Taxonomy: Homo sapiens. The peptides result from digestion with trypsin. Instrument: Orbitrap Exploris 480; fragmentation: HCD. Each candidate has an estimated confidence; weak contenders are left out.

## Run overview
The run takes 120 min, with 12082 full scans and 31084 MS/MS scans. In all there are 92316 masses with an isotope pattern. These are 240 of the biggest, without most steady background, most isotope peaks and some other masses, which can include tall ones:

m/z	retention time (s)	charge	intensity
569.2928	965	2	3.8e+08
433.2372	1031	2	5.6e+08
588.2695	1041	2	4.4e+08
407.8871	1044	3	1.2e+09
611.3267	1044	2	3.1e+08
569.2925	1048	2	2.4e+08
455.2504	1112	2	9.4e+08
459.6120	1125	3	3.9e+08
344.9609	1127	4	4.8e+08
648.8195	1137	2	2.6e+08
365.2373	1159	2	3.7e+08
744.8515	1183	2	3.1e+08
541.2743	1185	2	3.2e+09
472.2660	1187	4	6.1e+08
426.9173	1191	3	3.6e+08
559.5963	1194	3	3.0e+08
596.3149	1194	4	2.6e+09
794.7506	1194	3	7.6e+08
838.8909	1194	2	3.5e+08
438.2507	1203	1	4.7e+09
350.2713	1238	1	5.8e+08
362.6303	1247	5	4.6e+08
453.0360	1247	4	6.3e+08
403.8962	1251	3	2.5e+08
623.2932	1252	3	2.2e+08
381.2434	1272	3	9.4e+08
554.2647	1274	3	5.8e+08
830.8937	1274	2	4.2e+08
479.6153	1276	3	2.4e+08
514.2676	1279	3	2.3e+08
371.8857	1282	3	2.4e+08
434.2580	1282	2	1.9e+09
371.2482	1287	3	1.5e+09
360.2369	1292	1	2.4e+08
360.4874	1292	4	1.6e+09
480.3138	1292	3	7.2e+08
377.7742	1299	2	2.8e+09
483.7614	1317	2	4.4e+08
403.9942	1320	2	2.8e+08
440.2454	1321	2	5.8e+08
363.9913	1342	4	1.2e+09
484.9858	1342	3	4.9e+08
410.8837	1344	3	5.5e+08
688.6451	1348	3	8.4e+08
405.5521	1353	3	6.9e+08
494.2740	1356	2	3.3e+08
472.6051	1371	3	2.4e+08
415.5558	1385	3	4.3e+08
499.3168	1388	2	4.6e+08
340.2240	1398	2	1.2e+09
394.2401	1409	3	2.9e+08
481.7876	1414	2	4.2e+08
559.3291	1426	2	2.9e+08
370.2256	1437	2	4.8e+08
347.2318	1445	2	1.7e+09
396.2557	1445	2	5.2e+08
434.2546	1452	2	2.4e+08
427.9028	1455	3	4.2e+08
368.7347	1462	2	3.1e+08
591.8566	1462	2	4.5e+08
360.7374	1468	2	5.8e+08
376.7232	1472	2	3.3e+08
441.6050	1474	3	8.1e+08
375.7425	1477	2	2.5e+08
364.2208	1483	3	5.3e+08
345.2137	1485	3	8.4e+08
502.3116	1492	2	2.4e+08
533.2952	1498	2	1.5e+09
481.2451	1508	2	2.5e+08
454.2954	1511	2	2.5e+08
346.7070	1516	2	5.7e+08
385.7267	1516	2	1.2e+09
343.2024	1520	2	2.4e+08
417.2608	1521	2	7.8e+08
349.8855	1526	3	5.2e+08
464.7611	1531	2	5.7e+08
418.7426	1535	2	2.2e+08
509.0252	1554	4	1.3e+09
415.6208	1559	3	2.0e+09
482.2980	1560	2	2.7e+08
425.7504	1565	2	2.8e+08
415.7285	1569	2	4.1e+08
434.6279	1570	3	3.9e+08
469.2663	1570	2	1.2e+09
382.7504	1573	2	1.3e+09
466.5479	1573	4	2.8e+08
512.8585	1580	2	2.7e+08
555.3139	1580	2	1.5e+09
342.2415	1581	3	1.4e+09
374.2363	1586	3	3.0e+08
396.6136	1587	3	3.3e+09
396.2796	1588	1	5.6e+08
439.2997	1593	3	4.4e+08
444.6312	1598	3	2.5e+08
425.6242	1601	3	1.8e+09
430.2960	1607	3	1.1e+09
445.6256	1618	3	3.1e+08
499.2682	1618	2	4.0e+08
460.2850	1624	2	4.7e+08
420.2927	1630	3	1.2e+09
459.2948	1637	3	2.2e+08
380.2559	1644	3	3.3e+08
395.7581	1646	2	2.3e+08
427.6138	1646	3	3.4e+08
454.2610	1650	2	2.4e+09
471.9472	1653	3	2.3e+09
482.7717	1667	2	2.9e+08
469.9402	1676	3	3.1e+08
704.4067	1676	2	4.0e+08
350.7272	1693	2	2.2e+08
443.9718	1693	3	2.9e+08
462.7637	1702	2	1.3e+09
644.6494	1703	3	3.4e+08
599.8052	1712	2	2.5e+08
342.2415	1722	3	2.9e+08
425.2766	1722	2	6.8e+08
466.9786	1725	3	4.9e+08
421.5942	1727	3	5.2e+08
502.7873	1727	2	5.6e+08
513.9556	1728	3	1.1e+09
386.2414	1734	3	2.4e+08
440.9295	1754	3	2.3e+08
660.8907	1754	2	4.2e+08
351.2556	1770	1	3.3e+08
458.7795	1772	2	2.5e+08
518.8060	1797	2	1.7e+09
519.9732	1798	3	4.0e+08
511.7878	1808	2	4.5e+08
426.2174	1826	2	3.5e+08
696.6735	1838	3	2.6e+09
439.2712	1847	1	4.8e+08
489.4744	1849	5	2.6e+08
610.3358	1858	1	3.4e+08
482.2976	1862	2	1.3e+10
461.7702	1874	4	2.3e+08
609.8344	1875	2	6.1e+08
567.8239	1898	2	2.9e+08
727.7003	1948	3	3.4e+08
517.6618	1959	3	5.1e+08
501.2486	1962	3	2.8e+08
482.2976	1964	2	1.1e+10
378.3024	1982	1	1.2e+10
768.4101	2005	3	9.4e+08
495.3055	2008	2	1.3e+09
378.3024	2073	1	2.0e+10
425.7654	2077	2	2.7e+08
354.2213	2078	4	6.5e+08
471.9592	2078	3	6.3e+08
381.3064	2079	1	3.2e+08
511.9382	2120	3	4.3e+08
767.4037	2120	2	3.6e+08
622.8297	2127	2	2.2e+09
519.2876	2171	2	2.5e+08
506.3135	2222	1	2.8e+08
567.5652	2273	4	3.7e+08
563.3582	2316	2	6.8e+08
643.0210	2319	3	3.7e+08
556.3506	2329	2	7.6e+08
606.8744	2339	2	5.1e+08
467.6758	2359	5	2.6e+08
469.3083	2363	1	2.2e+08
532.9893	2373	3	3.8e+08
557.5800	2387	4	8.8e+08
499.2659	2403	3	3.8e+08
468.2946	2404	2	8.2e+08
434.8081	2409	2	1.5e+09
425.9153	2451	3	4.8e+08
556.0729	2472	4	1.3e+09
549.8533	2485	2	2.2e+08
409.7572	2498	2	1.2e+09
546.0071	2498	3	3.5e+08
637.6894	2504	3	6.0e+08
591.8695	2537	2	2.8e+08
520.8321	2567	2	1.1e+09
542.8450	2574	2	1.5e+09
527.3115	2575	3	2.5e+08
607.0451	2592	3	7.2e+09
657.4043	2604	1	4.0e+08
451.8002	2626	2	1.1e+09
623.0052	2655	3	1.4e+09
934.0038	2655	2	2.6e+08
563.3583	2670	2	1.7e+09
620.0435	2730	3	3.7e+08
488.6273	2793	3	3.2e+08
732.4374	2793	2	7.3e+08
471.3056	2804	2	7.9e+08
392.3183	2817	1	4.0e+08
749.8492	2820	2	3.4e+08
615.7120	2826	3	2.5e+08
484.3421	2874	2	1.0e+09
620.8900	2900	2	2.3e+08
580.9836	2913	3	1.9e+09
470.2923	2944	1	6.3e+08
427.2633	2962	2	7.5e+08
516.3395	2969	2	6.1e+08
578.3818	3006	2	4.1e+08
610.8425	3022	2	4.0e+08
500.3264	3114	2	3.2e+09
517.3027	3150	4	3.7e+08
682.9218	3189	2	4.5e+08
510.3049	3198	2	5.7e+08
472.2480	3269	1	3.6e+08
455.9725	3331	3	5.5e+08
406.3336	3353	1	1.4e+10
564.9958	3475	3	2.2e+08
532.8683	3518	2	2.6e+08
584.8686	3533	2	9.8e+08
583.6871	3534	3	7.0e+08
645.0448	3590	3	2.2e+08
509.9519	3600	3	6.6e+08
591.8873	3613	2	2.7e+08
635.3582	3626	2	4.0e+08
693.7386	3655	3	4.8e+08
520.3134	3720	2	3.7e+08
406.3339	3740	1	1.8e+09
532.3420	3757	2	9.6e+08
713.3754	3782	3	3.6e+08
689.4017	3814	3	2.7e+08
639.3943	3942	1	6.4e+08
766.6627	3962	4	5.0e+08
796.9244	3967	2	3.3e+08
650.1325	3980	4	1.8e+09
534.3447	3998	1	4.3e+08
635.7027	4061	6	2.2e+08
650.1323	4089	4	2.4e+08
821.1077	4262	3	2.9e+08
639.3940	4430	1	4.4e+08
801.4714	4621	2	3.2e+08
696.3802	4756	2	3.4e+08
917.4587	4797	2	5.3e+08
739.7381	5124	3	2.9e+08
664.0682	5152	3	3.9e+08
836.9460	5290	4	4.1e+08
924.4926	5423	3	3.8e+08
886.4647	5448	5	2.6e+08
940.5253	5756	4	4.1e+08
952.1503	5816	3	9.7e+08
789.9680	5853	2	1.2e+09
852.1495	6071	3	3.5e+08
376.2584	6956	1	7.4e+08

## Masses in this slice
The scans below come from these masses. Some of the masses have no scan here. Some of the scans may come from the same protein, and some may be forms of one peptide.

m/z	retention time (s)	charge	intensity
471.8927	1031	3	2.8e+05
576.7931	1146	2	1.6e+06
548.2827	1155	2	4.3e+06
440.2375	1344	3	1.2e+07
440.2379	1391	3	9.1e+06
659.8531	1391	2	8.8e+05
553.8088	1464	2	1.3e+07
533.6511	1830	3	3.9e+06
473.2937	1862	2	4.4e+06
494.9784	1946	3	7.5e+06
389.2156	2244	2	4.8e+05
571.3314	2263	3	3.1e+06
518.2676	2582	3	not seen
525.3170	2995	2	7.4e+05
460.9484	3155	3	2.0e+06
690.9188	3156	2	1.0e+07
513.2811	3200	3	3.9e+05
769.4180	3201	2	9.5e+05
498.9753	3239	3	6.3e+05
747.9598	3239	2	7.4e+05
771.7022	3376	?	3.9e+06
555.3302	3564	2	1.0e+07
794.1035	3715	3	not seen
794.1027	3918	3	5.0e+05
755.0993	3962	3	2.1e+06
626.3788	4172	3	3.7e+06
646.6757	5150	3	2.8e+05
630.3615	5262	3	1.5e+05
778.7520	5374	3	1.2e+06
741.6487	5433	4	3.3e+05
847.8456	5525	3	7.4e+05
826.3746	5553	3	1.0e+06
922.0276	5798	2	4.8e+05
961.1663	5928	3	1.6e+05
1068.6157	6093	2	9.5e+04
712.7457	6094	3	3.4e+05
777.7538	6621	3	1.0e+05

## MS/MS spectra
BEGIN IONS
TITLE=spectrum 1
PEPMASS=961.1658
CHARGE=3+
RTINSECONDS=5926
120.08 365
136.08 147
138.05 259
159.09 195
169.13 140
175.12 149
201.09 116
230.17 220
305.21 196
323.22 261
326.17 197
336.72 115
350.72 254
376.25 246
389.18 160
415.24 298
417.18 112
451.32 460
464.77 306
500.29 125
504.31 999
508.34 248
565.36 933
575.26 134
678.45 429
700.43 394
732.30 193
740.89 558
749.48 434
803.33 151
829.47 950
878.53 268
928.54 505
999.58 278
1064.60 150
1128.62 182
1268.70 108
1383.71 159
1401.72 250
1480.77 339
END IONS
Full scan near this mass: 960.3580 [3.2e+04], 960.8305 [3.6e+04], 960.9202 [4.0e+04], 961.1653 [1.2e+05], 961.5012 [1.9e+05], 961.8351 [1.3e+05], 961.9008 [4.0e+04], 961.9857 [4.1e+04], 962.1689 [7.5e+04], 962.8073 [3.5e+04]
Ion assignments: 451.32 -> y1 +K[+304.2071], 508.34 -> y2 +G, 565.36 -> y3 +G, 678.45 -> y4 +L, 749.48 -> y5 +A, 878.53 -> y6 +E, 1064.60 -> y7 +W, 1268.70 -> y9 +GF, 1383.71 -> y10 +D, 1480.77 -> y11 +P, 740.89 -> y11^2, 376.25 -> b1 +[+304.2071]-A, 504.31 -> b2 +Q, 700.43 -> b4 +PV, 829.47 -> b5 +Q[+0.9840], 928.54 -> b6 +V, 999.58 -> b7 +A, 1128.62 -> b8 +E, 1401.72 -> b11 +GSE, 201.09 -> int(AE), 326.17 -> int(PVQ[+0.9840]), 417.18 -> int(PDGF), 732.30 -> int(PDGFWE), 120.08 -> immonium F, 159.09 -> immonium W, 305.21 -> tag ion
Likeliest peptide: [+304.2071]-AQPVQ[+0.9840]VAEGSEPDGFWEALGGK[+304.2071], 99%
Protein: Gelsolin (GSN, P06396)

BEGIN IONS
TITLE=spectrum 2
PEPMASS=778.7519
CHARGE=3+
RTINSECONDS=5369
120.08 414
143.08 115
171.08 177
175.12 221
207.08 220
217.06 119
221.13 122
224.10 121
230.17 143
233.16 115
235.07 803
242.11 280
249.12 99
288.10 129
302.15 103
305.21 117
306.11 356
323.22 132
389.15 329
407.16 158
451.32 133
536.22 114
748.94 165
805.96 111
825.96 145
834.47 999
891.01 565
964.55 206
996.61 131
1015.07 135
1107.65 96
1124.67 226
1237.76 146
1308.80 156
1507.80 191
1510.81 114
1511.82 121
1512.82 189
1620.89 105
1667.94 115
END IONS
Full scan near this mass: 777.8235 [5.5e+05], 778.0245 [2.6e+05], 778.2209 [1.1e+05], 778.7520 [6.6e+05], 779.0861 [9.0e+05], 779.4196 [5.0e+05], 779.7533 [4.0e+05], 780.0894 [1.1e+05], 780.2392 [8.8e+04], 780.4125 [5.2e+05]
Ion assignments: 175.12 -> y1 +R, 996.61 -> y5, 1124.67 -> y6 +Q, 1237.76 -> y7 +I, 1308.80 -> y8 +A, 748.94 -> y10^2 +ST, 805.96 -> y11^2 +N, 1667.94 -> y12 +G, 834.47 -> y12^2, 891.01 -> y13^2 +I, 964.55 -> y14^2 +F, 1015.07 -> y15^2 +T, 235.07 -> b2 +M[+15.9949]S, 306.11 -> b3 +A, 407.16 -> b4 +T, 1107.65 -> y6-17, 825.96 -> y12-17^2, 171.08 -> b2-64, 217.06 -> b2-18, 242.11 -> b3-64, 288.10 -> b3-18, 389.15 -> b4-18, 536.22 -> b5-18, 207.08 -> a2, 221.13 -> int(TF-28), 249.12 -> int(TF), 120.08 -> immonium F, 305.21 -> tag ion
Likeliest peptide: M[+15.9949]SATFIGNSTAIQELFK[+304.2071]R, 99%
Protein: Tubulin beta-4B chain (TUBB4B, P68371) (or a close relative)

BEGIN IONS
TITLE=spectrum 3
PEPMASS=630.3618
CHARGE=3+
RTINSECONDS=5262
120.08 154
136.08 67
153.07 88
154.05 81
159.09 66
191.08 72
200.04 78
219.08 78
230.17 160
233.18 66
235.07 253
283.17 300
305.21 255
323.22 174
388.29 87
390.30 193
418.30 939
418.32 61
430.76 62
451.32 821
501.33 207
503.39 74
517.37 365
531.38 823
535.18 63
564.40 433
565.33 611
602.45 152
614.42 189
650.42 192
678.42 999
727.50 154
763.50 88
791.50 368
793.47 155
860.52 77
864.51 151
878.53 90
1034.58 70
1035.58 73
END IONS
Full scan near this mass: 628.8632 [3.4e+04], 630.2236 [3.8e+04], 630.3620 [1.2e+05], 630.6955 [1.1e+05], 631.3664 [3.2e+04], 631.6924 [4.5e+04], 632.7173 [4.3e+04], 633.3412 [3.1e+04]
Ion assignments: 451.32 -> y1 +K[+304.2071], 564.40 -> y2 +L, 793.47 -> y4 +ND, 864.51 -> y5 +A, 418.30 -> b1 +[+304.2071]-L, 565.33 -> b2 +M[+15.9949], 678.42 -> b3 +L, 791.50 -> b4 +I, 878.53 -> b5 +S, 1034.58 -> y7-64, 501.33 -> b2-64, 614.42 -> b3-64, 727.50 -> b4-64, 860.52 -> b5-18, 390.30 -> a1, 650.42 -> a3, 763.50 -> a4, 191.08 -> int(M[+15.9949]A-28), 219.08 -> int(M[+15.9949]A), 235.07 -> int(SM[+15.9949]), 305.21 -> tag ion, 1035.58 -> y7-64 M+1
Likeliest peptide: [+304.2071]-LM[+15.9949]LISM[+15.9949]ANDLK[+304.2071], 99%
Protein: Dehydrogenase/reductase SDR family member 7 (DHRS7, Q9Y394)

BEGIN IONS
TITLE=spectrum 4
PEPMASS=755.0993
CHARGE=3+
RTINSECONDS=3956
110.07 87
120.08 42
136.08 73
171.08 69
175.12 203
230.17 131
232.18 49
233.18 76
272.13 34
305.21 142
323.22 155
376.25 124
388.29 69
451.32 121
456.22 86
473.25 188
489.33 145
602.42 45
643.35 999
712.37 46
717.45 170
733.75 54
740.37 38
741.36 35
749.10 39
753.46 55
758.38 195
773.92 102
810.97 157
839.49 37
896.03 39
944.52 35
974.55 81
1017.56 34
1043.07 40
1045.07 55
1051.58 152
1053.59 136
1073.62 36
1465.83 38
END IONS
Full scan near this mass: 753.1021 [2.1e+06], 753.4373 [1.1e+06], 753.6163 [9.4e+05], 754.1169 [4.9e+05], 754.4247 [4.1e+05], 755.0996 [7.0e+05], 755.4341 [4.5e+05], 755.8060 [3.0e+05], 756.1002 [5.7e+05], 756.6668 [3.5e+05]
Ion assignments: 175.12 -> y1 +R, 473.25 -> y4 +PSN, 643.35 -> y6 +GI, 758.38 -> y7 +N[+0.9840], 773.92 -> y11^2, 944.52 -> y14^2 +LID, 376.25 -> b1 +[+304.2071]-A, 489.33 -> b2 +L, 602.42 -> b3 +I, 717.45 -> b4 +D, 974.55 -> b6 +QE, 1073.62 -> b7 +V, 753.46 -> b8^2 +K[+304.2071], 810.97 -> b9^2 +N[+0.9840], 839.49 -> b10^2 +G, 896.03 -> b11^2 +I, 272.13 -> y2-17, 456.22 -> y4-17, 740.37 -> y7-18, 741.36 -> y7-17, 749.10 -> p-18^3, 305.21 -> tag ion
Likeliest peptide: [+304.2071]-ALIDQEVK[+304.2071]N[+0.9840]GIPSNR, 99%
Protein: Acyl-protein thioesterase 1 (LYPLA1, O75608)

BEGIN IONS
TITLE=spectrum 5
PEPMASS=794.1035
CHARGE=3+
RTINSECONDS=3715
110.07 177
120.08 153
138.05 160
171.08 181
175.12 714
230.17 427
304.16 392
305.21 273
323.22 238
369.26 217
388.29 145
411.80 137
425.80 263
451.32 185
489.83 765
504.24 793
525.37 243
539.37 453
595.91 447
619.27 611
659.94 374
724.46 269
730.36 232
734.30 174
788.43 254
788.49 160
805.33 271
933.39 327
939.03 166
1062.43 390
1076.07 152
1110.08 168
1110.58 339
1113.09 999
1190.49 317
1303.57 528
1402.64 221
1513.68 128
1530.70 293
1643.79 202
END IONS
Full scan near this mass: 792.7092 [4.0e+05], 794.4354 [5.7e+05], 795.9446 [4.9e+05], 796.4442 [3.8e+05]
Ion assignments: 175.12 -> y1 +R, 304.16 -> y2 +E, 504.24 -> y4 +AE, 619.27 -> y5 +D, 734.30 -> y6 +D, 805.33 -> y7 +A, 933.39 -> y8 +Q, 1062.43 -> y9 +Q[+0.9840], 1190.49 -> y10 +Q, 1303.57 -> y11 +L, 1402.64 -> y12 +V, 1530.70 -> y13 +Q, 1643.79 -> y14 +I, 369.26 -> b1^2 +[+304.2071]-K[+304.2071], 425.80 -> b2^2 +I, 489.83 -> b3^2 +Q, 539.37 -> b4^2 +V, 595.91 -> b5^2 +L, 659.94 -> b6^2 +Q, 724.46 -> b7^2 +Q[+0.9840], 788.49 -> b8^2 +Q, 939.03 -> b11^2 +ADD, 1513.68 -> y13-17, 788.43 -> p-17^3, 305.21 -> tag ion
Likeliest peptide: [+304.2071]-K[+304.2071]IQVLQQ[+0.9840]QADDAEER, 99%
Protein: Isoform 2 of Tropomyosin alpha-3 chain (TPM3, P06753-2) (or a close relative)

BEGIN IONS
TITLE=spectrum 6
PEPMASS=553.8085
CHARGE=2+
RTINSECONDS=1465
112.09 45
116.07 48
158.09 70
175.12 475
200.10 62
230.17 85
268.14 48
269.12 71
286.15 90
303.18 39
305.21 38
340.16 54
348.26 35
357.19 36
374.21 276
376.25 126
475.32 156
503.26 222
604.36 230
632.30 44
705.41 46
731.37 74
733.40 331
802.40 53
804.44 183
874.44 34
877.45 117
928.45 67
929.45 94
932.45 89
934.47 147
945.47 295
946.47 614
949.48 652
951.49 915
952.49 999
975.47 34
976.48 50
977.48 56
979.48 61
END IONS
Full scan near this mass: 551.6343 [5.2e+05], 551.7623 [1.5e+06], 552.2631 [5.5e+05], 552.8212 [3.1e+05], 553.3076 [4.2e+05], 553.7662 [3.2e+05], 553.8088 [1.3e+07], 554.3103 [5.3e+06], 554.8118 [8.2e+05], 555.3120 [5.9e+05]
Ion assignments: 175.12 -> y1 +R, 303.18 -> y2 +Q, 374.21 -> y3 +A, 503.26 -> y4 +E, 731.37 -> y6 +DL, 376.25 -> b1 +[+304.2071]-A, 604.36 -> b3 +DL, 733.40 -> b4 +E, 804.44 -> b5 +A, 158.09 -> y1-17, 286.15 -> y2-17, 357.19 -> y3-17, 348.26 -> a1, 705.41 -> a4, 112.09 -> immonium R-17, 305.21 -> tag ion
Likeliest peptide: [+304.2071]-ADLEAQR, 98%
Protein: Ras-related protein Rab-14 (RAB14, P61106)

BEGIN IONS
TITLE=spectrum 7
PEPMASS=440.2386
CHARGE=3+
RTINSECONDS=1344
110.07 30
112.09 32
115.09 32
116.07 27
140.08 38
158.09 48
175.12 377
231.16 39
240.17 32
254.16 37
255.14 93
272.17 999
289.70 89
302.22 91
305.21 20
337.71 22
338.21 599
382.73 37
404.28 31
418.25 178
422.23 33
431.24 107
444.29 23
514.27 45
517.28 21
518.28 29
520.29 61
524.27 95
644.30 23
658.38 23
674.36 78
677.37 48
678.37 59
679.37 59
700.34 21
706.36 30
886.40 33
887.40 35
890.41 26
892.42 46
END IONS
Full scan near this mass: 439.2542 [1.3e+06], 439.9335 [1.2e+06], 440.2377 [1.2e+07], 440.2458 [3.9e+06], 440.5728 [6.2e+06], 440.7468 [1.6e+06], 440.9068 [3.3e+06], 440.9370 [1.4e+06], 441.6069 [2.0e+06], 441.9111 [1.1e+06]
Ion assignments: 175.12 -> y1 +R, 272.17 -> y2 +P, 644.30 -> y6, 231.16 -> b1^2 +[+304.2071]-R, 338.21 -> b3^2 +VD, 431.24 -> b5^2 +AD, 524.27 -> b7^2 +AD, 158.09 -> y1-17, 254.16 -> y2-18, 255.14 -> y2-17, 658.38 -> b3-17, 422.23 -> b5-18^2, 112.09 -> immonium R-17, 305.21 -> tag ion
Likeliest peptide: [+304.2071]-RVDADADPR, 99%
Protein: Monocyte differentiation antigen CD14 (CD14, P08571)

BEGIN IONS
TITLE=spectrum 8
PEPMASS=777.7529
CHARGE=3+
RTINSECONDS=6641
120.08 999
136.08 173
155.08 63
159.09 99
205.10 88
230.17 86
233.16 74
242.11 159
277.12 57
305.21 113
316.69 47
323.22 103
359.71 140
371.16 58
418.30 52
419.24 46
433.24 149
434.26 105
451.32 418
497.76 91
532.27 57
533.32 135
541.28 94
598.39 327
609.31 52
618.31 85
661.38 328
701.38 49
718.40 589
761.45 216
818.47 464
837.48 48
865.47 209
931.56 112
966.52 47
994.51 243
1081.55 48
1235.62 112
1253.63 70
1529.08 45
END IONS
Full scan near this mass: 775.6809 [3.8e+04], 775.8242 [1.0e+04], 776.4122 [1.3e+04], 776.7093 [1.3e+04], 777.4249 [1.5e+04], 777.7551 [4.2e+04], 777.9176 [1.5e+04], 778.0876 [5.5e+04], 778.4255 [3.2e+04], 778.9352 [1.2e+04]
Ion assignments: 451.32 -> y1 +K[+304.2071], 598.39 -> y2 +F, 761.45 -> y3 +Y, 818.47 -> y4 +G, 931.56 -> y5 +L, 434.26 -> b1 +[+304.2071]-E, 533.32 -> b2 +V, 661.38 -> b3 +Q, 718.40 -> b4 +G, 865.47 -> b5 +F, 994.51 -> b6 +E, 1081.55 -> b7 +S, 1253.63 -> b9 +AT, 701.38 -> b4-17, 1235.62 -> b9-18, 837.48 -> a5, 966.52 -> a6, 205.10 -> int(GF), 277.12 -> int(FE), 120.08 -> immonium F, 136.08 -> immonium Y, 305.21 -> tag ion
Likeliest peptide: [+304.2071]-EVQGFESATFLGYFK[+304.2071], 99%
Protein: Gelsolin (GSN, P06396)

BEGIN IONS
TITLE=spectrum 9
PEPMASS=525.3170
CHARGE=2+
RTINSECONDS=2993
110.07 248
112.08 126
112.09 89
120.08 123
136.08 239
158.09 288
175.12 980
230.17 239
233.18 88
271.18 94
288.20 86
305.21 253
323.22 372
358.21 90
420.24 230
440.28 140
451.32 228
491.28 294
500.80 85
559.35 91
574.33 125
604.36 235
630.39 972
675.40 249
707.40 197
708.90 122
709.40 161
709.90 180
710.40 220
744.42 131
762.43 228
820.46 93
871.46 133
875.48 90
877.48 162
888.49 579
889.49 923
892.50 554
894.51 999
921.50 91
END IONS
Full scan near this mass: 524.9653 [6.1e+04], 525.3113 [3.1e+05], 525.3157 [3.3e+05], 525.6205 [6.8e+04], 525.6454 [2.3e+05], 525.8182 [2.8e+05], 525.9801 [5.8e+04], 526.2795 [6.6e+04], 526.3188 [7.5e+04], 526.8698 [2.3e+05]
Ion assignments: 175.12 -> y1 +R, 288.20 -> y2 +L, 559.35 -> y5 +IAS, 630.39 -> y6 +A, 420.24 -> b1 +[+304.2071]-D, 491.28 -> b2 +A, 604.36 -> b3 +I, 675.40 -> b4 +A, 762.43 -> b5 +S, 158.09 -> y1-17, 271.18 -> y2-17, 358.21 -> y3-17, 744.42 -> b5-18, 112.09 -> immonium R-17, 305.21 -> tag ion
Likeliest peptide: [+304.2071]-DAIASLR, 99%
Protein: Unconventional myosin-IXb (MYO9B, Q13459)

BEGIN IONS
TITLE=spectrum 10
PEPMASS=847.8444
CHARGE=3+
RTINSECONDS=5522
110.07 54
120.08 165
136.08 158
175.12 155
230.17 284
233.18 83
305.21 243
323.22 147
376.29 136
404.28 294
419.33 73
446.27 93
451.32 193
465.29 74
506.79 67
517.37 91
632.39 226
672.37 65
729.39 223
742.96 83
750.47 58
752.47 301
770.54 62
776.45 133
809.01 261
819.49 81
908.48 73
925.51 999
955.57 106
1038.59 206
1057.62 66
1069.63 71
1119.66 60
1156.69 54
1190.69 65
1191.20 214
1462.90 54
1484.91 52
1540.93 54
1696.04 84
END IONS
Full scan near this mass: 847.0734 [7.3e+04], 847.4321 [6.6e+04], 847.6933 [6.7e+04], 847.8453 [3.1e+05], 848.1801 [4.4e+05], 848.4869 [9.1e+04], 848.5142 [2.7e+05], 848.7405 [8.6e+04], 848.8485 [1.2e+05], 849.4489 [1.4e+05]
Ion assignments: none
Likeliest peptide: unassigned

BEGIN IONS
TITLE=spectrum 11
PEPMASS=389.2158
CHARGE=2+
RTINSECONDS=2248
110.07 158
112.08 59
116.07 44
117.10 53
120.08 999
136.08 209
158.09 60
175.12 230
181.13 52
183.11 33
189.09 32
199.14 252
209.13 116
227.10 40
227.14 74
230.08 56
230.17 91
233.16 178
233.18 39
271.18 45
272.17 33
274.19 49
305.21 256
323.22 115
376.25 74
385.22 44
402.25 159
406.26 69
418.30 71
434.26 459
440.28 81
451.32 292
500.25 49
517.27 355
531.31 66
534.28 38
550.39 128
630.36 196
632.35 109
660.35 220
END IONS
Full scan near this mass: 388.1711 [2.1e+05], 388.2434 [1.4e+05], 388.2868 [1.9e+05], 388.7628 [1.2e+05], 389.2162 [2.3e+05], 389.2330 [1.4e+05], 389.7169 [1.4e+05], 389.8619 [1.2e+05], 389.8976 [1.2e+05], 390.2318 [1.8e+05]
Ion assignments: none
Likeliest peptide: unassigned

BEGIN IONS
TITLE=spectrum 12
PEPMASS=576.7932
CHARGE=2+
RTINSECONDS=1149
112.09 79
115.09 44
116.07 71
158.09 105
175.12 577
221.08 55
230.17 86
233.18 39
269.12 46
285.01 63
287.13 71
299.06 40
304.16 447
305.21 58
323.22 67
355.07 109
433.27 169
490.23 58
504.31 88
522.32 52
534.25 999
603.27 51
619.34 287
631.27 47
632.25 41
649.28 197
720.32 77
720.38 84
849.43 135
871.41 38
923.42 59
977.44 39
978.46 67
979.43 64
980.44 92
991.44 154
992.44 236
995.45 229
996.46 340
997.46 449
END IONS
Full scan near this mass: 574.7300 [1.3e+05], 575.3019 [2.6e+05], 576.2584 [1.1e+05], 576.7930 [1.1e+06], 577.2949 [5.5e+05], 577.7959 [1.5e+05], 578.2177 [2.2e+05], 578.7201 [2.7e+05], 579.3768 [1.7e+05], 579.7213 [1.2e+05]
Ion assignments: 175.12 -> y1 +R, 304.16 -> y2 +E, 534.25 -> y4 +TE, 649.28 -> y5 +N[+0.9840], 720.32 -> y6 +A, 433.27 -> b1 +[+304.2071]-Q, 504.31 -> b2 +A, 619.34 -> b3 +N[+0.9840], 720.38 -> b4 +T, 849.43 -> b5 +E, 158.09 -> y1-17, 287.13 -> y2-17, 631.27 -> y5-18, 632.25 -> y5-17, 112.09 -> immonium R-17, 305.21 -> tag ion
Likeliest peptide: [+304.2071]-QAN[+0.9840]TEER, 99%
Protein: Gelsolin (GSN, P06396)

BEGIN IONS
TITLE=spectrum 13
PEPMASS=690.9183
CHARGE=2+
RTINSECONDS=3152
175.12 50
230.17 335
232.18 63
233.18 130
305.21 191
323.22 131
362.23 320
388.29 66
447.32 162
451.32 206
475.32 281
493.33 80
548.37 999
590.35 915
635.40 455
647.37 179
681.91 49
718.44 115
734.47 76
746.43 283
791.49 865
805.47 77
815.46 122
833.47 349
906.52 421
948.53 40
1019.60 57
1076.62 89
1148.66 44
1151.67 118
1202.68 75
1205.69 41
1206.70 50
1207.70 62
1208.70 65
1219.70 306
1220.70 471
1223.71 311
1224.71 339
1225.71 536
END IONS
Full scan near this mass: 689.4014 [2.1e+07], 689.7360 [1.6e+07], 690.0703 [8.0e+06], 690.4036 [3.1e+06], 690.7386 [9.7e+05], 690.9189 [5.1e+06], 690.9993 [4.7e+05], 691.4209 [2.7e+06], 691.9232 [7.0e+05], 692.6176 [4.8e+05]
Ion assignments: 451.32 -> y1 +K[+304.2071], 548.37 -> y2 +P, 635.40 -> y3 +S, 734.47 -> y4 +V, 791.49 -> y5 +G, 906.52 -> y6 +N[+0.9840], 1019.60 -> y7 +I, 362.23 -> b1 +[+304.2071]-G, 475.32 -> b2 +I, 590.35 -> b3 +N[+0.9840], 647.37 -> b4 +G, 746.43 -> b5 +V, 833.47 -> b6 +S, 815.46 -> b6-18, 447.32 -> a2, 718.44 -> a5, 805.47 -> a6, 681.91 -> p-18^2, 305.21 -> tag ion
Likeliest peptide: [+304.2071]-GIN[+0.9840]GVSPK[+304.2071], 99%
Protein: Large ribosomal subunit protein uL30 (RPL7, P18124)

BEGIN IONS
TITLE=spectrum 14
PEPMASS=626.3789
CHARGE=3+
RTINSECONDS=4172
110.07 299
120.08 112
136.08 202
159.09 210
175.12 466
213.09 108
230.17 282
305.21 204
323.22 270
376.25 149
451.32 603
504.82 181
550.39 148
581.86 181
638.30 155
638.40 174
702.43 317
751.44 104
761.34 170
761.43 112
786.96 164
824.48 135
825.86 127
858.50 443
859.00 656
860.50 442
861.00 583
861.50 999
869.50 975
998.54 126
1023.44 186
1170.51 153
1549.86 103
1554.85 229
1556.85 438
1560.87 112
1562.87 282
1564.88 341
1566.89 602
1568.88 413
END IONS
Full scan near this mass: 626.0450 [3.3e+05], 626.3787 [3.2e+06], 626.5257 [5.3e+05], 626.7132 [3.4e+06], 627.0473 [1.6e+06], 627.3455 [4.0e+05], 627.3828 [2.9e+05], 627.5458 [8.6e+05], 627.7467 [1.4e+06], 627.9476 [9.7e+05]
Ion assignments: 175.12 -> y1 +R, 869.50 -> y7, 751.44 -> y10^2 +GK[+304.2071]E[+14.0157], 376.25 -> b1 +[+304.2071]-A, 504.82 -> b4^2 +GK[+304.2071]E[+14.0157], 581.86 -> b6^2 +PG, 638.40 -> b7^2 +L, 702.43 -> b8^2 +Q, 159.09 -> immonium W, 305.21 -> tag ion
Likeliest peptide: [+304.2071]-AGK[+304.2071]E[+14.0157]PGLQIWR, 65%
Protein: Gelsolin (GSN, P06396), if the peptide is right

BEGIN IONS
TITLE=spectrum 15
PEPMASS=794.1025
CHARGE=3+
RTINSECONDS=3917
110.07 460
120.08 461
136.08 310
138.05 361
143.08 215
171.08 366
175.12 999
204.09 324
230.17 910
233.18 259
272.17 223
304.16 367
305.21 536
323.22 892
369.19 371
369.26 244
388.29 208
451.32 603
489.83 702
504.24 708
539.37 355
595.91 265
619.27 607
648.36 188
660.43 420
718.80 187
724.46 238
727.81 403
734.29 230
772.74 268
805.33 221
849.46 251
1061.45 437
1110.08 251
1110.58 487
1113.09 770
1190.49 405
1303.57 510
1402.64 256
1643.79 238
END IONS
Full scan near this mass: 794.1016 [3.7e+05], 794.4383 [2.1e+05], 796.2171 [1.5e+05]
The same precursor as scan 5, but 3 min later. A modification may sit on another residue here, which would move the fragments between the two sites. Recurring here: that scan's y4, y5, y6, y7, y10, y11, y12 and y14.
Ion assignments: 175.12 -> y1 +R, 304.16 -> y2 +E, 504.24 -> y4 +AE, 619.27 -> y5 +D, 734.29 -> y6 +D, 805.33 -> y7 +A, 1061.45 -> y9 +QQ, 1190.49 -> y10 +Q[+0.9840], 1303.57 -> y11 +L, 1402.64 -> y12 +V, 1643.79 -> y14 +IQ, 369.26 -> b1^2 +[+304.2071]-K[+304.2071], 489.83 -> b3^2 +IQ, 539.37 -> b4^2 +V, 595.91 -> b5^2 +L, 660.43 -> b6^2 +Q[+0.9840], 724.46 -> b7^2 +Q, 305.21 -> tag ion
Likeliest peptide: [+304.2071]-K[+304.2071]IQVLQ[+0.9840]QQADDAEER, 99%
Protein: Isoform 2 of Tropomyosin alpha-3 chain (TPM3, P06753-2) (or a close relative)

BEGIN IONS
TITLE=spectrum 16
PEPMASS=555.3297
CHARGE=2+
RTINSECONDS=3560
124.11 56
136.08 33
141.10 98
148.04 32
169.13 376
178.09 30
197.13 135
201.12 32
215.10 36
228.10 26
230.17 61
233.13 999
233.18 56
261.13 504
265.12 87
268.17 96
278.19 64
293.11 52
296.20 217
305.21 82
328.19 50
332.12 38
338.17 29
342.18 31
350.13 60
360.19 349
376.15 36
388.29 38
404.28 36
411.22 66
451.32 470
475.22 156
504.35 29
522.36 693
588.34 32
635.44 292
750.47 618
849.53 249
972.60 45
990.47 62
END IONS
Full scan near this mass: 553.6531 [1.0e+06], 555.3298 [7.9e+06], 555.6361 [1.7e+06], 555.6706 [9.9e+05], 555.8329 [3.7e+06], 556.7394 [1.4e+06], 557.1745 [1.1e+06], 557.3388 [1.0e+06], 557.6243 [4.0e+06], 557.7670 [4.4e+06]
Ion assignments: 451.32 -> y1 +K[+304.2071], 522.36 -> y2 +A, 635.44 -> y3 +L, 750.47 -> y4 +D, 849.53 -> y5 +V, 261.13 -> b2 +M[+15.9949]L, 360.19 -> b3 +V, 475.22 -> b4 +D, 504.35 -> y2-18, 197.13 -> b2-64, 296.20 -> b3-64, 342.18 -> b3-18, 411.22 -> b4-64, 233.13 -> a2, 215.10 -> int(VD), 328.19 -> int(LVD), 305.21 -> tag ion
Likeliest peptide: M[+15.9949]LVDLAK[+304.2071], 99%
Protein: Glucose-6-phosphate isomerase (GPI, P06744)

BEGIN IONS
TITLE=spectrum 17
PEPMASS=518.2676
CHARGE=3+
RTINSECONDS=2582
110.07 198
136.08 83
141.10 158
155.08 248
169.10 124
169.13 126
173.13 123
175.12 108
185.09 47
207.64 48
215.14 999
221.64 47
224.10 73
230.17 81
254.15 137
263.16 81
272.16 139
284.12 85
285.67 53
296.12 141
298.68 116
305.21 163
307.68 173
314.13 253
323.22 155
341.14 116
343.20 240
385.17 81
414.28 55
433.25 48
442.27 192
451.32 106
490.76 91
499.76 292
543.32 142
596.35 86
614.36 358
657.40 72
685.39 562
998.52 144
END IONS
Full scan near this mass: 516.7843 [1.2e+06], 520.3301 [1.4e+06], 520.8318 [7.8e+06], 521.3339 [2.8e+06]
Ion assignments: 215.14 -> y2 +PV, 272.16 -> y3 +G, 442.27 -> b1 +[+304.2071]-H, 221.64 -> b1^2, 543.32 -> b2 +T, 614.36 -> b3 +A, 307.68 -> b3^2, 685.39 -> b4 +A, 343.20 -> b4^2, 998.52 -> b7 +PTD, 499.76 -> b7^2, 254.15 -> y3-18, 263.16 -> b2-18^2, 596.35 -> b3-18, 298.68 -> b3-18^2, 433.25 -> b6-18^2, 490.76 -> b7-18^2, 414.28 -> a1, 657.40 -> a4, 141.10 -> int(AP-28), 155.08 -> int(GP), 169.10 -> int(AP), 284.12 -> int(DPA), 296.12 -> int(PTD-18), 314.13 -> int(PTD), 341.14 -> int(PADG), 385.17 -> int(APTD), 110.07 -> immonium H, 305.21 -> tag ion
Likeliest peptide: [+304.2071]-HTAAPTDPADGPV, 99%
Protein: Proteolipid protein 2 (PLP2, Q04941)

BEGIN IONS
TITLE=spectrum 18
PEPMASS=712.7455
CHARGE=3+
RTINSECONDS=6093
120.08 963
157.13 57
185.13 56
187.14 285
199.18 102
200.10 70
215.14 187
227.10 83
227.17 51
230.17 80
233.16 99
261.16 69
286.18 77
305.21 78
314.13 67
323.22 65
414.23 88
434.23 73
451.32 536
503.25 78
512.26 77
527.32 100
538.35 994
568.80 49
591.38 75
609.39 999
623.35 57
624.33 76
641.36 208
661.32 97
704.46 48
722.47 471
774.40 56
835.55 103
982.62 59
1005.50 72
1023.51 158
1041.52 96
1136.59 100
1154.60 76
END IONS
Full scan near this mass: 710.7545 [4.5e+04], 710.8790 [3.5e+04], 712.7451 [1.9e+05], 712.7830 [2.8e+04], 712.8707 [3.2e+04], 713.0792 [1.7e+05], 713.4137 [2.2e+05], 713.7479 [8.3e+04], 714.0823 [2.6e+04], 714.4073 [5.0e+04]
Ion assignments: 451.32 -> y1 +K[+304.2071], 538.35 -> y2 +S, 609.39 -> y3 +A, 722.47 -> y4 +I, 835.55 -> y5 +I, 982.62 -> y6 +F, 215.14 -> b2 +TL, 286.18 -> b3 +A, 414.23 -> b4 +Q, 527.32 -> b5 +L, 641.36 -> b6 +N, 1041.52 -> b10, 1154.60 -> b11 +L, 591.38 -> y3-18, 704.46 -> y4-18, 623.35 -> b6-18, 624.33 -> b6-17, 1023.51 -> b10-18, 1136.59 -> b11-18, 187.14 -> a2, 157.13 -> int(LA-28), 185.13 -> int(LA), 199.18 -> int(II-28), 200.10 -> int(AQ), 227.10 -> int(PE), 227.17 -> int(II), 233.16 -> int(LF-28), 261.16 -> int(LF), 314.13 -> int(PES), 661.32 -> int(PESSLF), 120.08 -> immonium F, 305.21 -> tag ion
Likeliest peptide: TLAQLNPESSLFIIASK[+304.2071], 99%
Protein: Glucose-6-phosphate isomerase (GPI, P06744)

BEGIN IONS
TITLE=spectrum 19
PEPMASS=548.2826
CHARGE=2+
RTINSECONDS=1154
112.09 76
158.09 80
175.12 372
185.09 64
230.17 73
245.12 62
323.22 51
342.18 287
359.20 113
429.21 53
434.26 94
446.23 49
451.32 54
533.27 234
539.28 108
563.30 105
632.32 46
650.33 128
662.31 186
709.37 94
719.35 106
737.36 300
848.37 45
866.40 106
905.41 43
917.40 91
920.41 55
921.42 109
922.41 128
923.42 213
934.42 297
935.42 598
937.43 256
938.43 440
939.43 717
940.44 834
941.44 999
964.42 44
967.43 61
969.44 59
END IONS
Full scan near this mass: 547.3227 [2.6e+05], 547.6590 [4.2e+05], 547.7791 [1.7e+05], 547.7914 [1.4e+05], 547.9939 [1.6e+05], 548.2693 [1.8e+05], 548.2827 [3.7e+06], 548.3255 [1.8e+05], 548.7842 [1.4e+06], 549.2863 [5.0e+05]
Ion assignments: 175.12 -> y1 +R, 359.20 -> y3 +PS, 446.23 -> y4 +S, 533.27 -> y5 +S, 662.31 -> y6 +E, 434.26 -> b1 +[+304.2071]-E, 563.30 -> b2 +E, 650.33 -> b3 +S, 737.36 -> b4 +S, 158.09 -> y1-17, 245.12 -> y2-17, 342.18 -> y3-17, 429.21 -> y4-17, 632.32 -> b3-18, 719.35 -> b4-18, 709.37 -> a4, 539.28 -> p-18^2, 112.09 -> immonium R-17
Likeliest peptide: [+304.2071]-EESSPSR, 99%
Protein: Adenylyl cyclase-associated protein 2 (CAP2, P40123)

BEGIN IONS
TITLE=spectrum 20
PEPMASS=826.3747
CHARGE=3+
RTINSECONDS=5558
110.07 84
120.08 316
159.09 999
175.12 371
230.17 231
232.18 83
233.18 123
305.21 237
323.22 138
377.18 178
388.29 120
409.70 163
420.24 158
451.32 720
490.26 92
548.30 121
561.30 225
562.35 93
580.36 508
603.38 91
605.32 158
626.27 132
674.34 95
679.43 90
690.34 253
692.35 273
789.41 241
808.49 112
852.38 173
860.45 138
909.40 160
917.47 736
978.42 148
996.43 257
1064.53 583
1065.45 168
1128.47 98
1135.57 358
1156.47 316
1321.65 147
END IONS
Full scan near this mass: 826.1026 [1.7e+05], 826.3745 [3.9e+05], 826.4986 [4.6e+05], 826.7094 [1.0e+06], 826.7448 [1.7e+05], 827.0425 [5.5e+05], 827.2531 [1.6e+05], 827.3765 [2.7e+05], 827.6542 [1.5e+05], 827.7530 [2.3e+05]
Ion assignments: 175.12 -> y1 +R, 377.18 -> y3 +SD, 490.26 -> y4 +I, 561.30 -> y5 +A, 690.34 -> y6 +E, 789.41 -> y7 +V, 860.45 -> y8 +A, 917.47 -> y9 +G, 1064.53 -> y10 +F, 1135.57 -> y11 +A, 1321.65 -> y12 +W, 420.24 -> b1 +[+304.2071]-D, 548.30 -> b2 +Q, 605.32 -> b3 +G, 692.35 -> b4 +S, 852.38 -> b5 +C[+57.0215], 909.40 -> b6 +G, 996.43 -> b7 +S, 1156.47 -> b8 +C[+57.0215], 674.34 -> b4-18, 978.42 -> b7-18, 1128.47 -> a8, 120.08 -> immonium F, 159.09 -> immonium W, 305.21 -> tag ion
Likeliest peptide: [+304.2071]-DQGSC[+57.0215]GSC[+57.0215]WAFGAVEAISDR, 99%
Protein: Cathepsin B (CTSB, P07858)

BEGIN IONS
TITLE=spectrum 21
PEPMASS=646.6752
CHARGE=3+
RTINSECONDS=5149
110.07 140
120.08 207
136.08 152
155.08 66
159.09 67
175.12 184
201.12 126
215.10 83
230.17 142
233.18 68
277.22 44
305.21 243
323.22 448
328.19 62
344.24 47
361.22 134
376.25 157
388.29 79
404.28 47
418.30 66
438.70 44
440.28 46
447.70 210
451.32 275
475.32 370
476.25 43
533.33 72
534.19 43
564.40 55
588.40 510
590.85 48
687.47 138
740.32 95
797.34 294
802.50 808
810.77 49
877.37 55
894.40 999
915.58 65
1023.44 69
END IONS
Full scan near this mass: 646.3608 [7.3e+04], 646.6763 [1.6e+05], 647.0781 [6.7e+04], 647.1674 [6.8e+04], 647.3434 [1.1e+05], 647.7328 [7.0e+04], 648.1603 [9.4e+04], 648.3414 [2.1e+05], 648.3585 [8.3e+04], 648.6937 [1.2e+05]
Ion assignments: 175.12 -> y1 +R, 361.22 -> y3 +SV, 476.25 -> y4 +D, 740.32 -> y6 +TM[+31.9898], 797.34 -> y7 +G, 894.40 -> y8 +P, 447.70 -> y8^2, 1023.44 -> y9 +E, 376.25 -> b1 +[+304.2071]-A, 475.32 -> b2 +V, 588.40 -> b3 +L, 687.47 -> b4 +V, 802.50 -> b5 +D, 915.58 -> b6 +L, 877.37 -> y8-17, 438.70 -> y8-18^2, 155.08 -> int(PG), 215.10 -> int(VD), 328.19 -> int(LVD), 534.19 -> int(PGTM[+31.9898]D), 305.21 -> tag ion
Likeliest peptide: [+304.2071]-AVLVDLEPGTM[+31.9898]DSVR, 90%
Protein: Tubulin beta-4B chain (TUBB4B, P68371) (or a close relative)

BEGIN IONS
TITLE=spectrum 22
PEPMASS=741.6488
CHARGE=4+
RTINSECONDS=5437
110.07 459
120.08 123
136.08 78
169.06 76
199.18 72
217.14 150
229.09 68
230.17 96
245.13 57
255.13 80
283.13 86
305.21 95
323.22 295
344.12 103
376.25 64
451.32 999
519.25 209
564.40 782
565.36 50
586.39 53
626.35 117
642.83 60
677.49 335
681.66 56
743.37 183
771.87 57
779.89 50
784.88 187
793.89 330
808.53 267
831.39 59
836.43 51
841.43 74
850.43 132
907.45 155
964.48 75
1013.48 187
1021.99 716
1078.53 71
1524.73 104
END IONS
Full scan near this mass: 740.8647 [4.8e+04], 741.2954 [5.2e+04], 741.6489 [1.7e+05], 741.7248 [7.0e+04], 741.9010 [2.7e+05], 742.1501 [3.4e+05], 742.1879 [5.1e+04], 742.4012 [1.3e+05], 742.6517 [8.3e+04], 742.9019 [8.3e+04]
Ion assignments: none
Likeliest peptide: unidentified

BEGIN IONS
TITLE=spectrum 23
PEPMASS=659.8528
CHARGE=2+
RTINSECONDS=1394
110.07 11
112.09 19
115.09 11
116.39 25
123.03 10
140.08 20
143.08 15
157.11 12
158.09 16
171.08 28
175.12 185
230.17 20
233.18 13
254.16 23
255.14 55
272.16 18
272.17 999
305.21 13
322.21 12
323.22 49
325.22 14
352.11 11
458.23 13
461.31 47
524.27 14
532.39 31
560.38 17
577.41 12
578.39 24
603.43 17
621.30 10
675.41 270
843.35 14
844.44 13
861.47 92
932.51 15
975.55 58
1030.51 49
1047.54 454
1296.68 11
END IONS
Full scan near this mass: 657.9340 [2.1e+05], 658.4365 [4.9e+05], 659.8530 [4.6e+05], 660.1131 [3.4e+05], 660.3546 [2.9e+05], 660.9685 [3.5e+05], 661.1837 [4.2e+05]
Same neutral mass as scan 7, at another charge. Recurring here: scan 7's b7^2, y1 and y2.
Ion assignments: 175.12 -> y1 +R, 272.17 -> y2 +P, 458.23 -> y4 +AD, 461.31 -> b1 +[+304.2071]-R, 560.38 -> b2 +V, 675.41 -> b3 +D, 861.47 -> b5 +AD, 932.51 -> b6 +A, 1047.54 -> b7 +D, 524.27 -> b7^2, 157.11 -> y1-18, 158.09 -> y1-17, 254.16 -> y2-18, 255.14 -> y2-17, 844.44 -> b5-17, 1030.51 -> b7-17, 532.39 -> a2, 112.09 -> immonium R-17, 305.21 -> tag ion
Likeliest peptide: [+304.2071]-RVDADADPR, 99%
Protein: Monocyte differentiation antigen CD14 (CD14, P08571)

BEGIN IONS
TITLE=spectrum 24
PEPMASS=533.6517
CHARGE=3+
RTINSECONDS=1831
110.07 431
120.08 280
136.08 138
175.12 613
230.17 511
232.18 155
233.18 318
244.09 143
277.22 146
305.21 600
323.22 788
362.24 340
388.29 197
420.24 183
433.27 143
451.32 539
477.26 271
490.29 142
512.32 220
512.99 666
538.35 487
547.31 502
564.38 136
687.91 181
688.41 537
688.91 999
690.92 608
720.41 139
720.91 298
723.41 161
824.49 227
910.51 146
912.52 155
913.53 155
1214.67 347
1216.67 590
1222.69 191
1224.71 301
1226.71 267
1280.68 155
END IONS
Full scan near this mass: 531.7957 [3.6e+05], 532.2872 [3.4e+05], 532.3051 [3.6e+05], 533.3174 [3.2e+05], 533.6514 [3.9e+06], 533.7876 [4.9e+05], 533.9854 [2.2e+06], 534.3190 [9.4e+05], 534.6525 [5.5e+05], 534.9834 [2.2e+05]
Ion assignments: none
Likeliest peptide: none found

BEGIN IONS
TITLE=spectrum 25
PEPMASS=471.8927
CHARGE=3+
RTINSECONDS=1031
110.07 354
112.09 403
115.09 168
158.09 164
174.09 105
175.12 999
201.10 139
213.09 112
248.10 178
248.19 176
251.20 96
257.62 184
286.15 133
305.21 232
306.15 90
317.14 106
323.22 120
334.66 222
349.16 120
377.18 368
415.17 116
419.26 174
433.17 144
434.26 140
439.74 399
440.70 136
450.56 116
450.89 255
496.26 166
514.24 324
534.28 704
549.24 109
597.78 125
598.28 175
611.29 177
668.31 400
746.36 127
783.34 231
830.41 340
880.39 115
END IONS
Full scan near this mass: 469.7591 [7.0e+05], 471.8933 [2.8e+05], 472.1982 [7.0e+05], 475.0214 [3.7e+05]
Ion assignments: 175.12 -> y1 +R, 377.18 -> y3 +SD, 514.24 -> y4 +H, 257.62 -> y4^2, 611.29 -> y5 +P, 306.15 -> y5^2, 668.31 -> y6 +G, 334.66 -> y6^2, 783.34 -> y7 +D, 880.39 -> y8 +P, 440.70 -> y8^2, 419.26 -> b1 +[+304.2071]-N, 534.28 -> b2 +D, 746.36 -> b4 +PD, 158.09 -> y1-17, 213.09 -> int(DP), 110.07 -> immonium H, 112.09 -> immonium R-17, 305.21 -> tag ion
Likeliest peptide: [+304.2071]-NDPDGPHSDR, 99%
Protein: Dipeptidyl peptidase 8 (DPP8, Q6V1X1)

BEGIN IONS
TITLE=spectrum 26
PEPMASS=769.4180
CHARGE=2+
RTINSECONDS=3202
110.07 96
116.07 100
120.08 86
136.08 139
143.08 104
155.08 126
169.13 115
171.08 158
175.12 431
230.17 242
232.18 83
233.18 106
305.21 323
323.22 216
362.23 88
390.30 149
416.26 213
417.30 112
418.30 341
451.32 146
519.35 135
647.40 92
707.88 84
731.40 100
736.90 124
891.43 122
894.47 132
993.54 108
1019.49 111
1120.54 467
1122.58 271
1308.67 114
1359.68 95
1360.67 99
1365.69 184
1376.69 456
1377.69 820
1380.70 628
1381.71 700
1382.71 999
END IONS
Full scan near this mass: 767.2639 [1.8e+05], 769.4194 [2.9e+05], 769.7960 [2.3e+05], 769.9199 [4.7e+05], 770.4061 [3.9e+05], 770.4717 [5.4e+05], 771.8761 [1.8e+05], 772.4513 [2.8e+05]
Ion assignments: 175.12 -> y1 +R, 416.26 -> y3 +IQ, 731.40 -> y6 +SVE, 891.43 -> y7 +C[+57.0215], 1019.49 -> y8 +Q, 1120.54 -> y9 +T, 418.30 -> b1 +[+304.2071]-I, 519.35 -> b2 +T, 647.40 -> b3 +Q, 894.47 -> b5 +C[+57.0215]S, 993.54 -> b6 +V, 1122.58 -> b7 +E, 390.30 -> a1, 305.21 -> tag ion
Likeliest peptide: [+304.2071]-ITQC[+57.0215]SVEIQR, 99%
Protein: Syntaxin-7 (STX7, O15400)

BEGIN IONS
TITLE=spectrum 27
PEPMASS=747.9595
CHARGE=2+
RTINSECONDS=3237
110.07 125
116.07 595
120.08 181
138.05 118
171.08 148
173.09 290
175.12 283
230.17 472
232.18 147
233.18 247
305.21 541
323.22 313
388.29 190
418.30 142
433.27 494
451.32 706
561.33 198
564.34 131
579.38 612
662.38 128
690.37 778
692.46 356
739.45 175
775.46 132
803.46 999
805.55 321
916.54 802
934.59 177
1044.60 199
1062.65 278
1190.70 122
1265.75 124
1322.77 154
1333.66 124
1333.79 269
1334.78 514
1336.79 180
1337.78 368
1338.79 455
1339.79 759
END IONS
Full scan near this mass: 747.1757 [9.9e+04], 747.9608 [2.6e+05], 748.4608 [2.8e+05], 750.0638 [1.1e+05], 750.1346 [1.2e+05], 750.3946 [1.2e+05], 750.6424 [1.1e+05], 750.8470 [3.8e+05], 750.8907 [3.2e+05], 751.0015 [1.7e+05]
Ion assignments: 451.32 -> y1 +K[+304.2071], 579.38 -> y2 +Q, 692.46 -> y3 +I, 805.55 -> y4 +L, 934.59 -> y5 +E, 1062.65 -> y6 +Q, 433.27 -> b1 +[+304.2071]-Q, 561.33 -> b2 +Q, 690.37 -> b3 +E, 803.46 -> b4 +L, 916.54 -> b5 +I, 1044.60 -> b6 +Q, 662.38 -> a3, 775.46 -> a4, 739.45 -> p-17^2, 305.21 -> tag ion
Likeliest peptide: [+304.2071]-QQELIQK[+304.2071], 99%
Protein: ATP-dependent DNA helicase Q1 (RECQL, P46063)

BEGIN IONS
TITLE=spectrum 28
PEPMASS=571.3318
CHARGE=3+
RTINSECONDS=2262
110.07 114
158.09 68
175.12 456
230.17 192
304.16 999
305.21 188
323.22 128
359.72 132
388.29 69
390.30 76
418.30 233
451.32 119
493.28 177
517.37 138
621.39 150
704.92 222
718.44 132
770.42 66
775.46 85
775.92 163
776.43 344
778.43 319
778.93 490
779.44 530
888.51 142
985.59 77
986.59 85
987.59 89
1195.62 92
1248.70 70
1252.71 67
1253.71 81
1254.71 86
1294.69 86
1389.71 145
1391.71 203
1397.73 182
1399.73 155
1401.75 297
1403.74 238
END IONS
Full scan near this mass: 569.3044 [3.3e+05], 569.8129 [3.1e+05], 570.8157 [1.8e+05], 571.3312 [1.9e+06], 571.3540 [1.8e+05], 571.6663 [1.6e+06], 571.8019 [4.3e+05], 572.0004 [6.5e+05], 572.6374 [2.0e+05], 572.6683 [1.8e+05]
Ion assignments: 175.12 -> y1 +R, 304.16 -> y2 +E, 1195.62 -> y7, 1294.69 -> y8 +V, 418.30 -> b1 +[+304.2071]-L, 517.37 -> b2 +V, 704.92 -> b7^2, 158.09 -> y1-17, 390.30 -> a1, 305.21 -> tag ion
Likeliest peptide: [+304.2071]-LVSQEK[+304.2071]DER, 99%
Protein: Unconventional myosin-IXb (MYO9B, Q13459)

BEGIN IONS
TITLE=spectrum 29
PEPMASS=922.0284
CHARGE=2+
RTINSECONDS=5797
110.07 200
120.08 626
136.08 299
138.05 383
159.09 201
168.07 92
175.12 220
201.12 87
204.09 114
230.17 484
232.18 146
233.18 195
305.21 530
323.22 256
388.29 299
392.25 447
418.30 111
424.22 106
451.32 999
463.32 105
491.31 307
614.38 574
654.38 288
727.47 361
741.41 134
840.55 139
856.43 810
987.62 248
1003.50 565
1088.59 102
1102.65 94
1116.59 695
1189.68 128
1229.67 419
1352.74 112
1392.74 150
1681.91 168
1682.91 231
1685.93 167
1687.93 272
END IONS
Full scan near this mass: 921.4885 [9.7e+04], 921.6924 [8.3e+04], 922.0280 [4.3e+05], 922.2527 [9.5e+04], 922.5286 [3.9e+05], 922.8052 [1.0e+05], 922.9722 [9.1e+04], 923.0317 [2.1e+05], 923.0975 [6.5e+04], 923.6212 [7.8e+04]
Ion assignments: 451.32 -> y1 +K[+304.2071], 614.38 -> y2 +Y, 727.47 -> y3 +L, 840.55 -> y4 +L, 987.62 -> y5 +F, 1102.65 -> y6 +D, 1189.68 -> y7 +S, 1352.74 -> y8 +Y, 392.25 -> b1 +[+304.2071]-S, 491.31 -> b2 +V, 654.38 -> b3 +Y, 741.41 -> b4 +S, 856.43 -> b5 +D, 1003.50 -> b6 +F, 1116.59 -> b7 +L, 1229.67 -> b8 +L, 1392.74 -> b9 +Y, 463.32 -> a2, 1088.59 -> a7, 120.08 -> immonium F, 136.08 -> immonium Y, 305.21 -> tag ion
Likeliest peptide: [+304.2071]-SVYSDFLLYK[+304.2071], 99%
Protein: Cathepsin B (CTSB, P07858)

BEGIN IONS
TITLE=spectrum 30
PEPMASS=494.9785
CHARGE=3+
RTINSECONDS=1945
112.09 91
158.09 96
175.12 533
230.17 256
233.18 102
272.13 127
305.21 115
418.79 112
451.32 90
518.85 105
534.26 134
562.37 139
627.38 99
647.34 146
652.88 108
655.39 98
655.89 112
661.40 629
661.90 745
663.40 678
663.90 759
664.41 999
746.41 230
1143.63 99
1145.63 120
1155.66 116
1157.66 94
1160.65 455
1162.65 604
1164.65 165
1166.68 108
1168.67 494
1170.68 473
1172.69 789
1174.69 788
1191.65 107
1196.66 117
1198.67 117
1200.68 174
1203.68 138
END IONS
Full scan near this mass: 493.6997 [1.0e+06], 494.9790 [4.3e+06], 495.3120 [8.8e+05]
Ion assignments: 175.12 -> y1 +R, 534.26 -> y5, 647.34 -> y6 +I, 746.41 -> y7 +V, 418.79 -> b2^2 +[+304.2071]-K[+304.2071]V, 518.85 -> b4^2 +IS, 562.37 -> b5^2 +S, 158.09 -> y1-17, 272.13 -> y2-17, 112.09 -> immonium R-17, 305.21 -> tag ion
Likeliest peptide: [+304.2071]-K[+304.2071]VISSANR, 90%
Protein: Large ribosomal subunit protein uL2 (RPL8, P62917)

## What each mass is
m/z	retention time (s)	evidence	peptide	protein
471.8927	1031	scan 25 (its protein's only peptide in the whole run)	[+304.2071]-NDPDGPHSDR	DPP8 (rests on one peptide)
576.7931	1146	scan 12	[+304.2071]-QAN[+0.9840]TEER	GSN
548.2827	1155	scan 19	[+304.2071]-EESSPSR	CAP2
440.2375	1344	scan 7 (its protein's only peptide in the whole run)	[+304.2071]-RVDADADPR	CD14 (rests on one peptide)
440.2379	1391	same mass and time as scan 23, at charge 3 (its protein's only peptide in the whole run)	[+304.2071]-RVDADADPR	CD14 (rests on one peptide)
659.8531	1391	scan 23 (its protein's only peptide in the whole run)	[+304.2071]-RVDADADPR	CD14 (rests on one peptide)
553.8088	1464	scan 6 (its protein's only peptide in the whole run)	[+304.2071]-ADLEAQR	RAB14 (rests on one peptide)
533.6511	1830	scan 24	unassigned	-
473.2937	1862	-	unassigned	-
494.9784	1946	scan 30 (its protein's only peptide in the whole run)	[+304.2071]-K[+304.2071]VISSANR	RPL8 (rests on one peptide)
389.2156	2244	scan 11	unassigned	-
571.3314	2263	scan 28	[+304.2071]-LVSQEK[+304.2071]DER	MYO9B
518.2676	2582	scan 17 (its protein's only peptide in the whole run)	[+304.2071]-HTAAPTDPADGPV	PLP2 (rests on one peptide)
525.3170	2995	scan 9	[+304.2071]-DAIASLR	MYO9B
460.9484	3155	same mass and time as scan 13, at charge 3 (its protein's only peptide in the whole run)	[+304.2071]-GIN[+0.9840]GVSPK[+304.2071]	RPL7 (rests on one peptide)
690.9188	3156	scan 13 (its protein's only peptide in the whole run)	[+304.2071]-GIN[+0.9840]GVSPK[+304.2071]	RPL7 (rests on one peptide)
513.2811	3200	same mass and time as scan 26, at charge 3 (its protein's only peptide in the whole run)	[+304.2071]-ITQC[+57.0215]SVEIQR	STX7 (rests on one peptide)
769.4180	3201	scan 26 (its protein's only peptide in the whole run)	[+304.2071]-ITQC[+57.0215]SVEIQR	STX7 (rests on one peptide)
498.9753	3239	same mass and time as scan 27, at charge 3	[+304.2071]-QQELIQK[+304.2071]	RECQL
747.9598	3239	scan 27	[+304.2071]-QQELIQK[+304.2071]	RECQL
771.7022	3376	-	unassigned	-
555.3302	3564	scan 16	M[+15.9949]LVDLAK[+304.2071]	GPI
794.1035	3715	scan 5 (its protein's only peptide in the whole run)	[+304.2071]-K[+304.2071]IQVLQQ[+0.9840]QADDAEER	TPM3 (or a close relative) (rests on one peptide)
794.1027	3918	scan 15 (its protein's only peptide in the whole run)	[+304.2071]-K[+304.2071]IQVLQ[+0.9840]QQADDAEER	TPM3 (or a close relative) (rests on one peptide)
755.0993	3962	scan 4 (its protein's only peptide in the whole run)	[+304.2071]-ALIDQEVK[+304.2071]N[+0.9840]GIPSNR	LYPLA1 (rests on one peptide)
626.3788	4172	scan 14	[+304.2071]-AGK[+304.2071]E[+14.0157]PGLQIWR (uncertain)	GSN, if the peptide is right
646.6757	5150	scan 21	[+304.2071]-AVLVDLEPGTM[+31.9898]DSVR	TUBB4B (or a close relative)
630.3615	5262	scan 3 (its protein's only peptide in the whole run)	[+304.2071]-LM[+15.9949]LISM[+15.9949]ANDLK[+304.2071]	DHRS7 (rests on one peptide)
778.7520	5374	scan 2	M[+15.9949]SATFIGNSTAIQELFK[+304.2071]R	TUBB4B (or a close relative)
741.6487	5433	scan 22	unassigned	-
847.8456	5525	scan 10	unassigned	-
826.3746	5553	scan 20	[+304.2071]-DQGSC[+57.0215]GSC[+57.0215]WAFGAVEAISDR	CTSB
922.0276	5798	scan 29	[+304.2071]-SVYSDFLLYK[+304.2071]	CTSB
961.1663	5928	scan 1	[+304.2071]-AQPVQ[+0.9840]VAEGSEPDGFWEALGGK[+304.2071]	GSN
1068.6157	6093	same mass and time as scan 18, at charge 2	TLAQLNPESSLFIIASK[+304.2071]	GPI
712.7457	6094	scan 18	TLAQLNPESSLFIIASK[+304.2071]	GPI
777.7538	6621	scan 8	[+304.2071]-EVQGFESATFLGYFK[+304.2071]	GSN

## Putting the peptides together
- Scans 1, 8 and 12: 3 peptides of Gelsolin (GSN, P06396). These scans cover residues 148-162, 349-355 and 627-648 of its 782 residues. Scan 14 may belong here too.
- Scans 2 and 21: 2 peptides of Tubulin beta-4B chain (TUBB4B, P68371). These scans cover residues 63-77 and 363-380 of its 445 residues. Each could also come from a close relative.
- Scans 9 and 28: 2 peptides of Unconventional myosin-IXb (MYO9B, Q13459). These scans cover residues 50-56 and 325-333 of its 2157 residues.
- Scans 16 and 18: 2 peptides of Glucose-6-phosphate isomerase (GPI, P06744). These scans cover residues 67-73 and 195-211 of its 558 residues.
- Scans 20 and 29: 2 peptides of Cathepsin B (CTSB, P07858). These scans cover residues 101-120 and 254-263 of its 339 residues.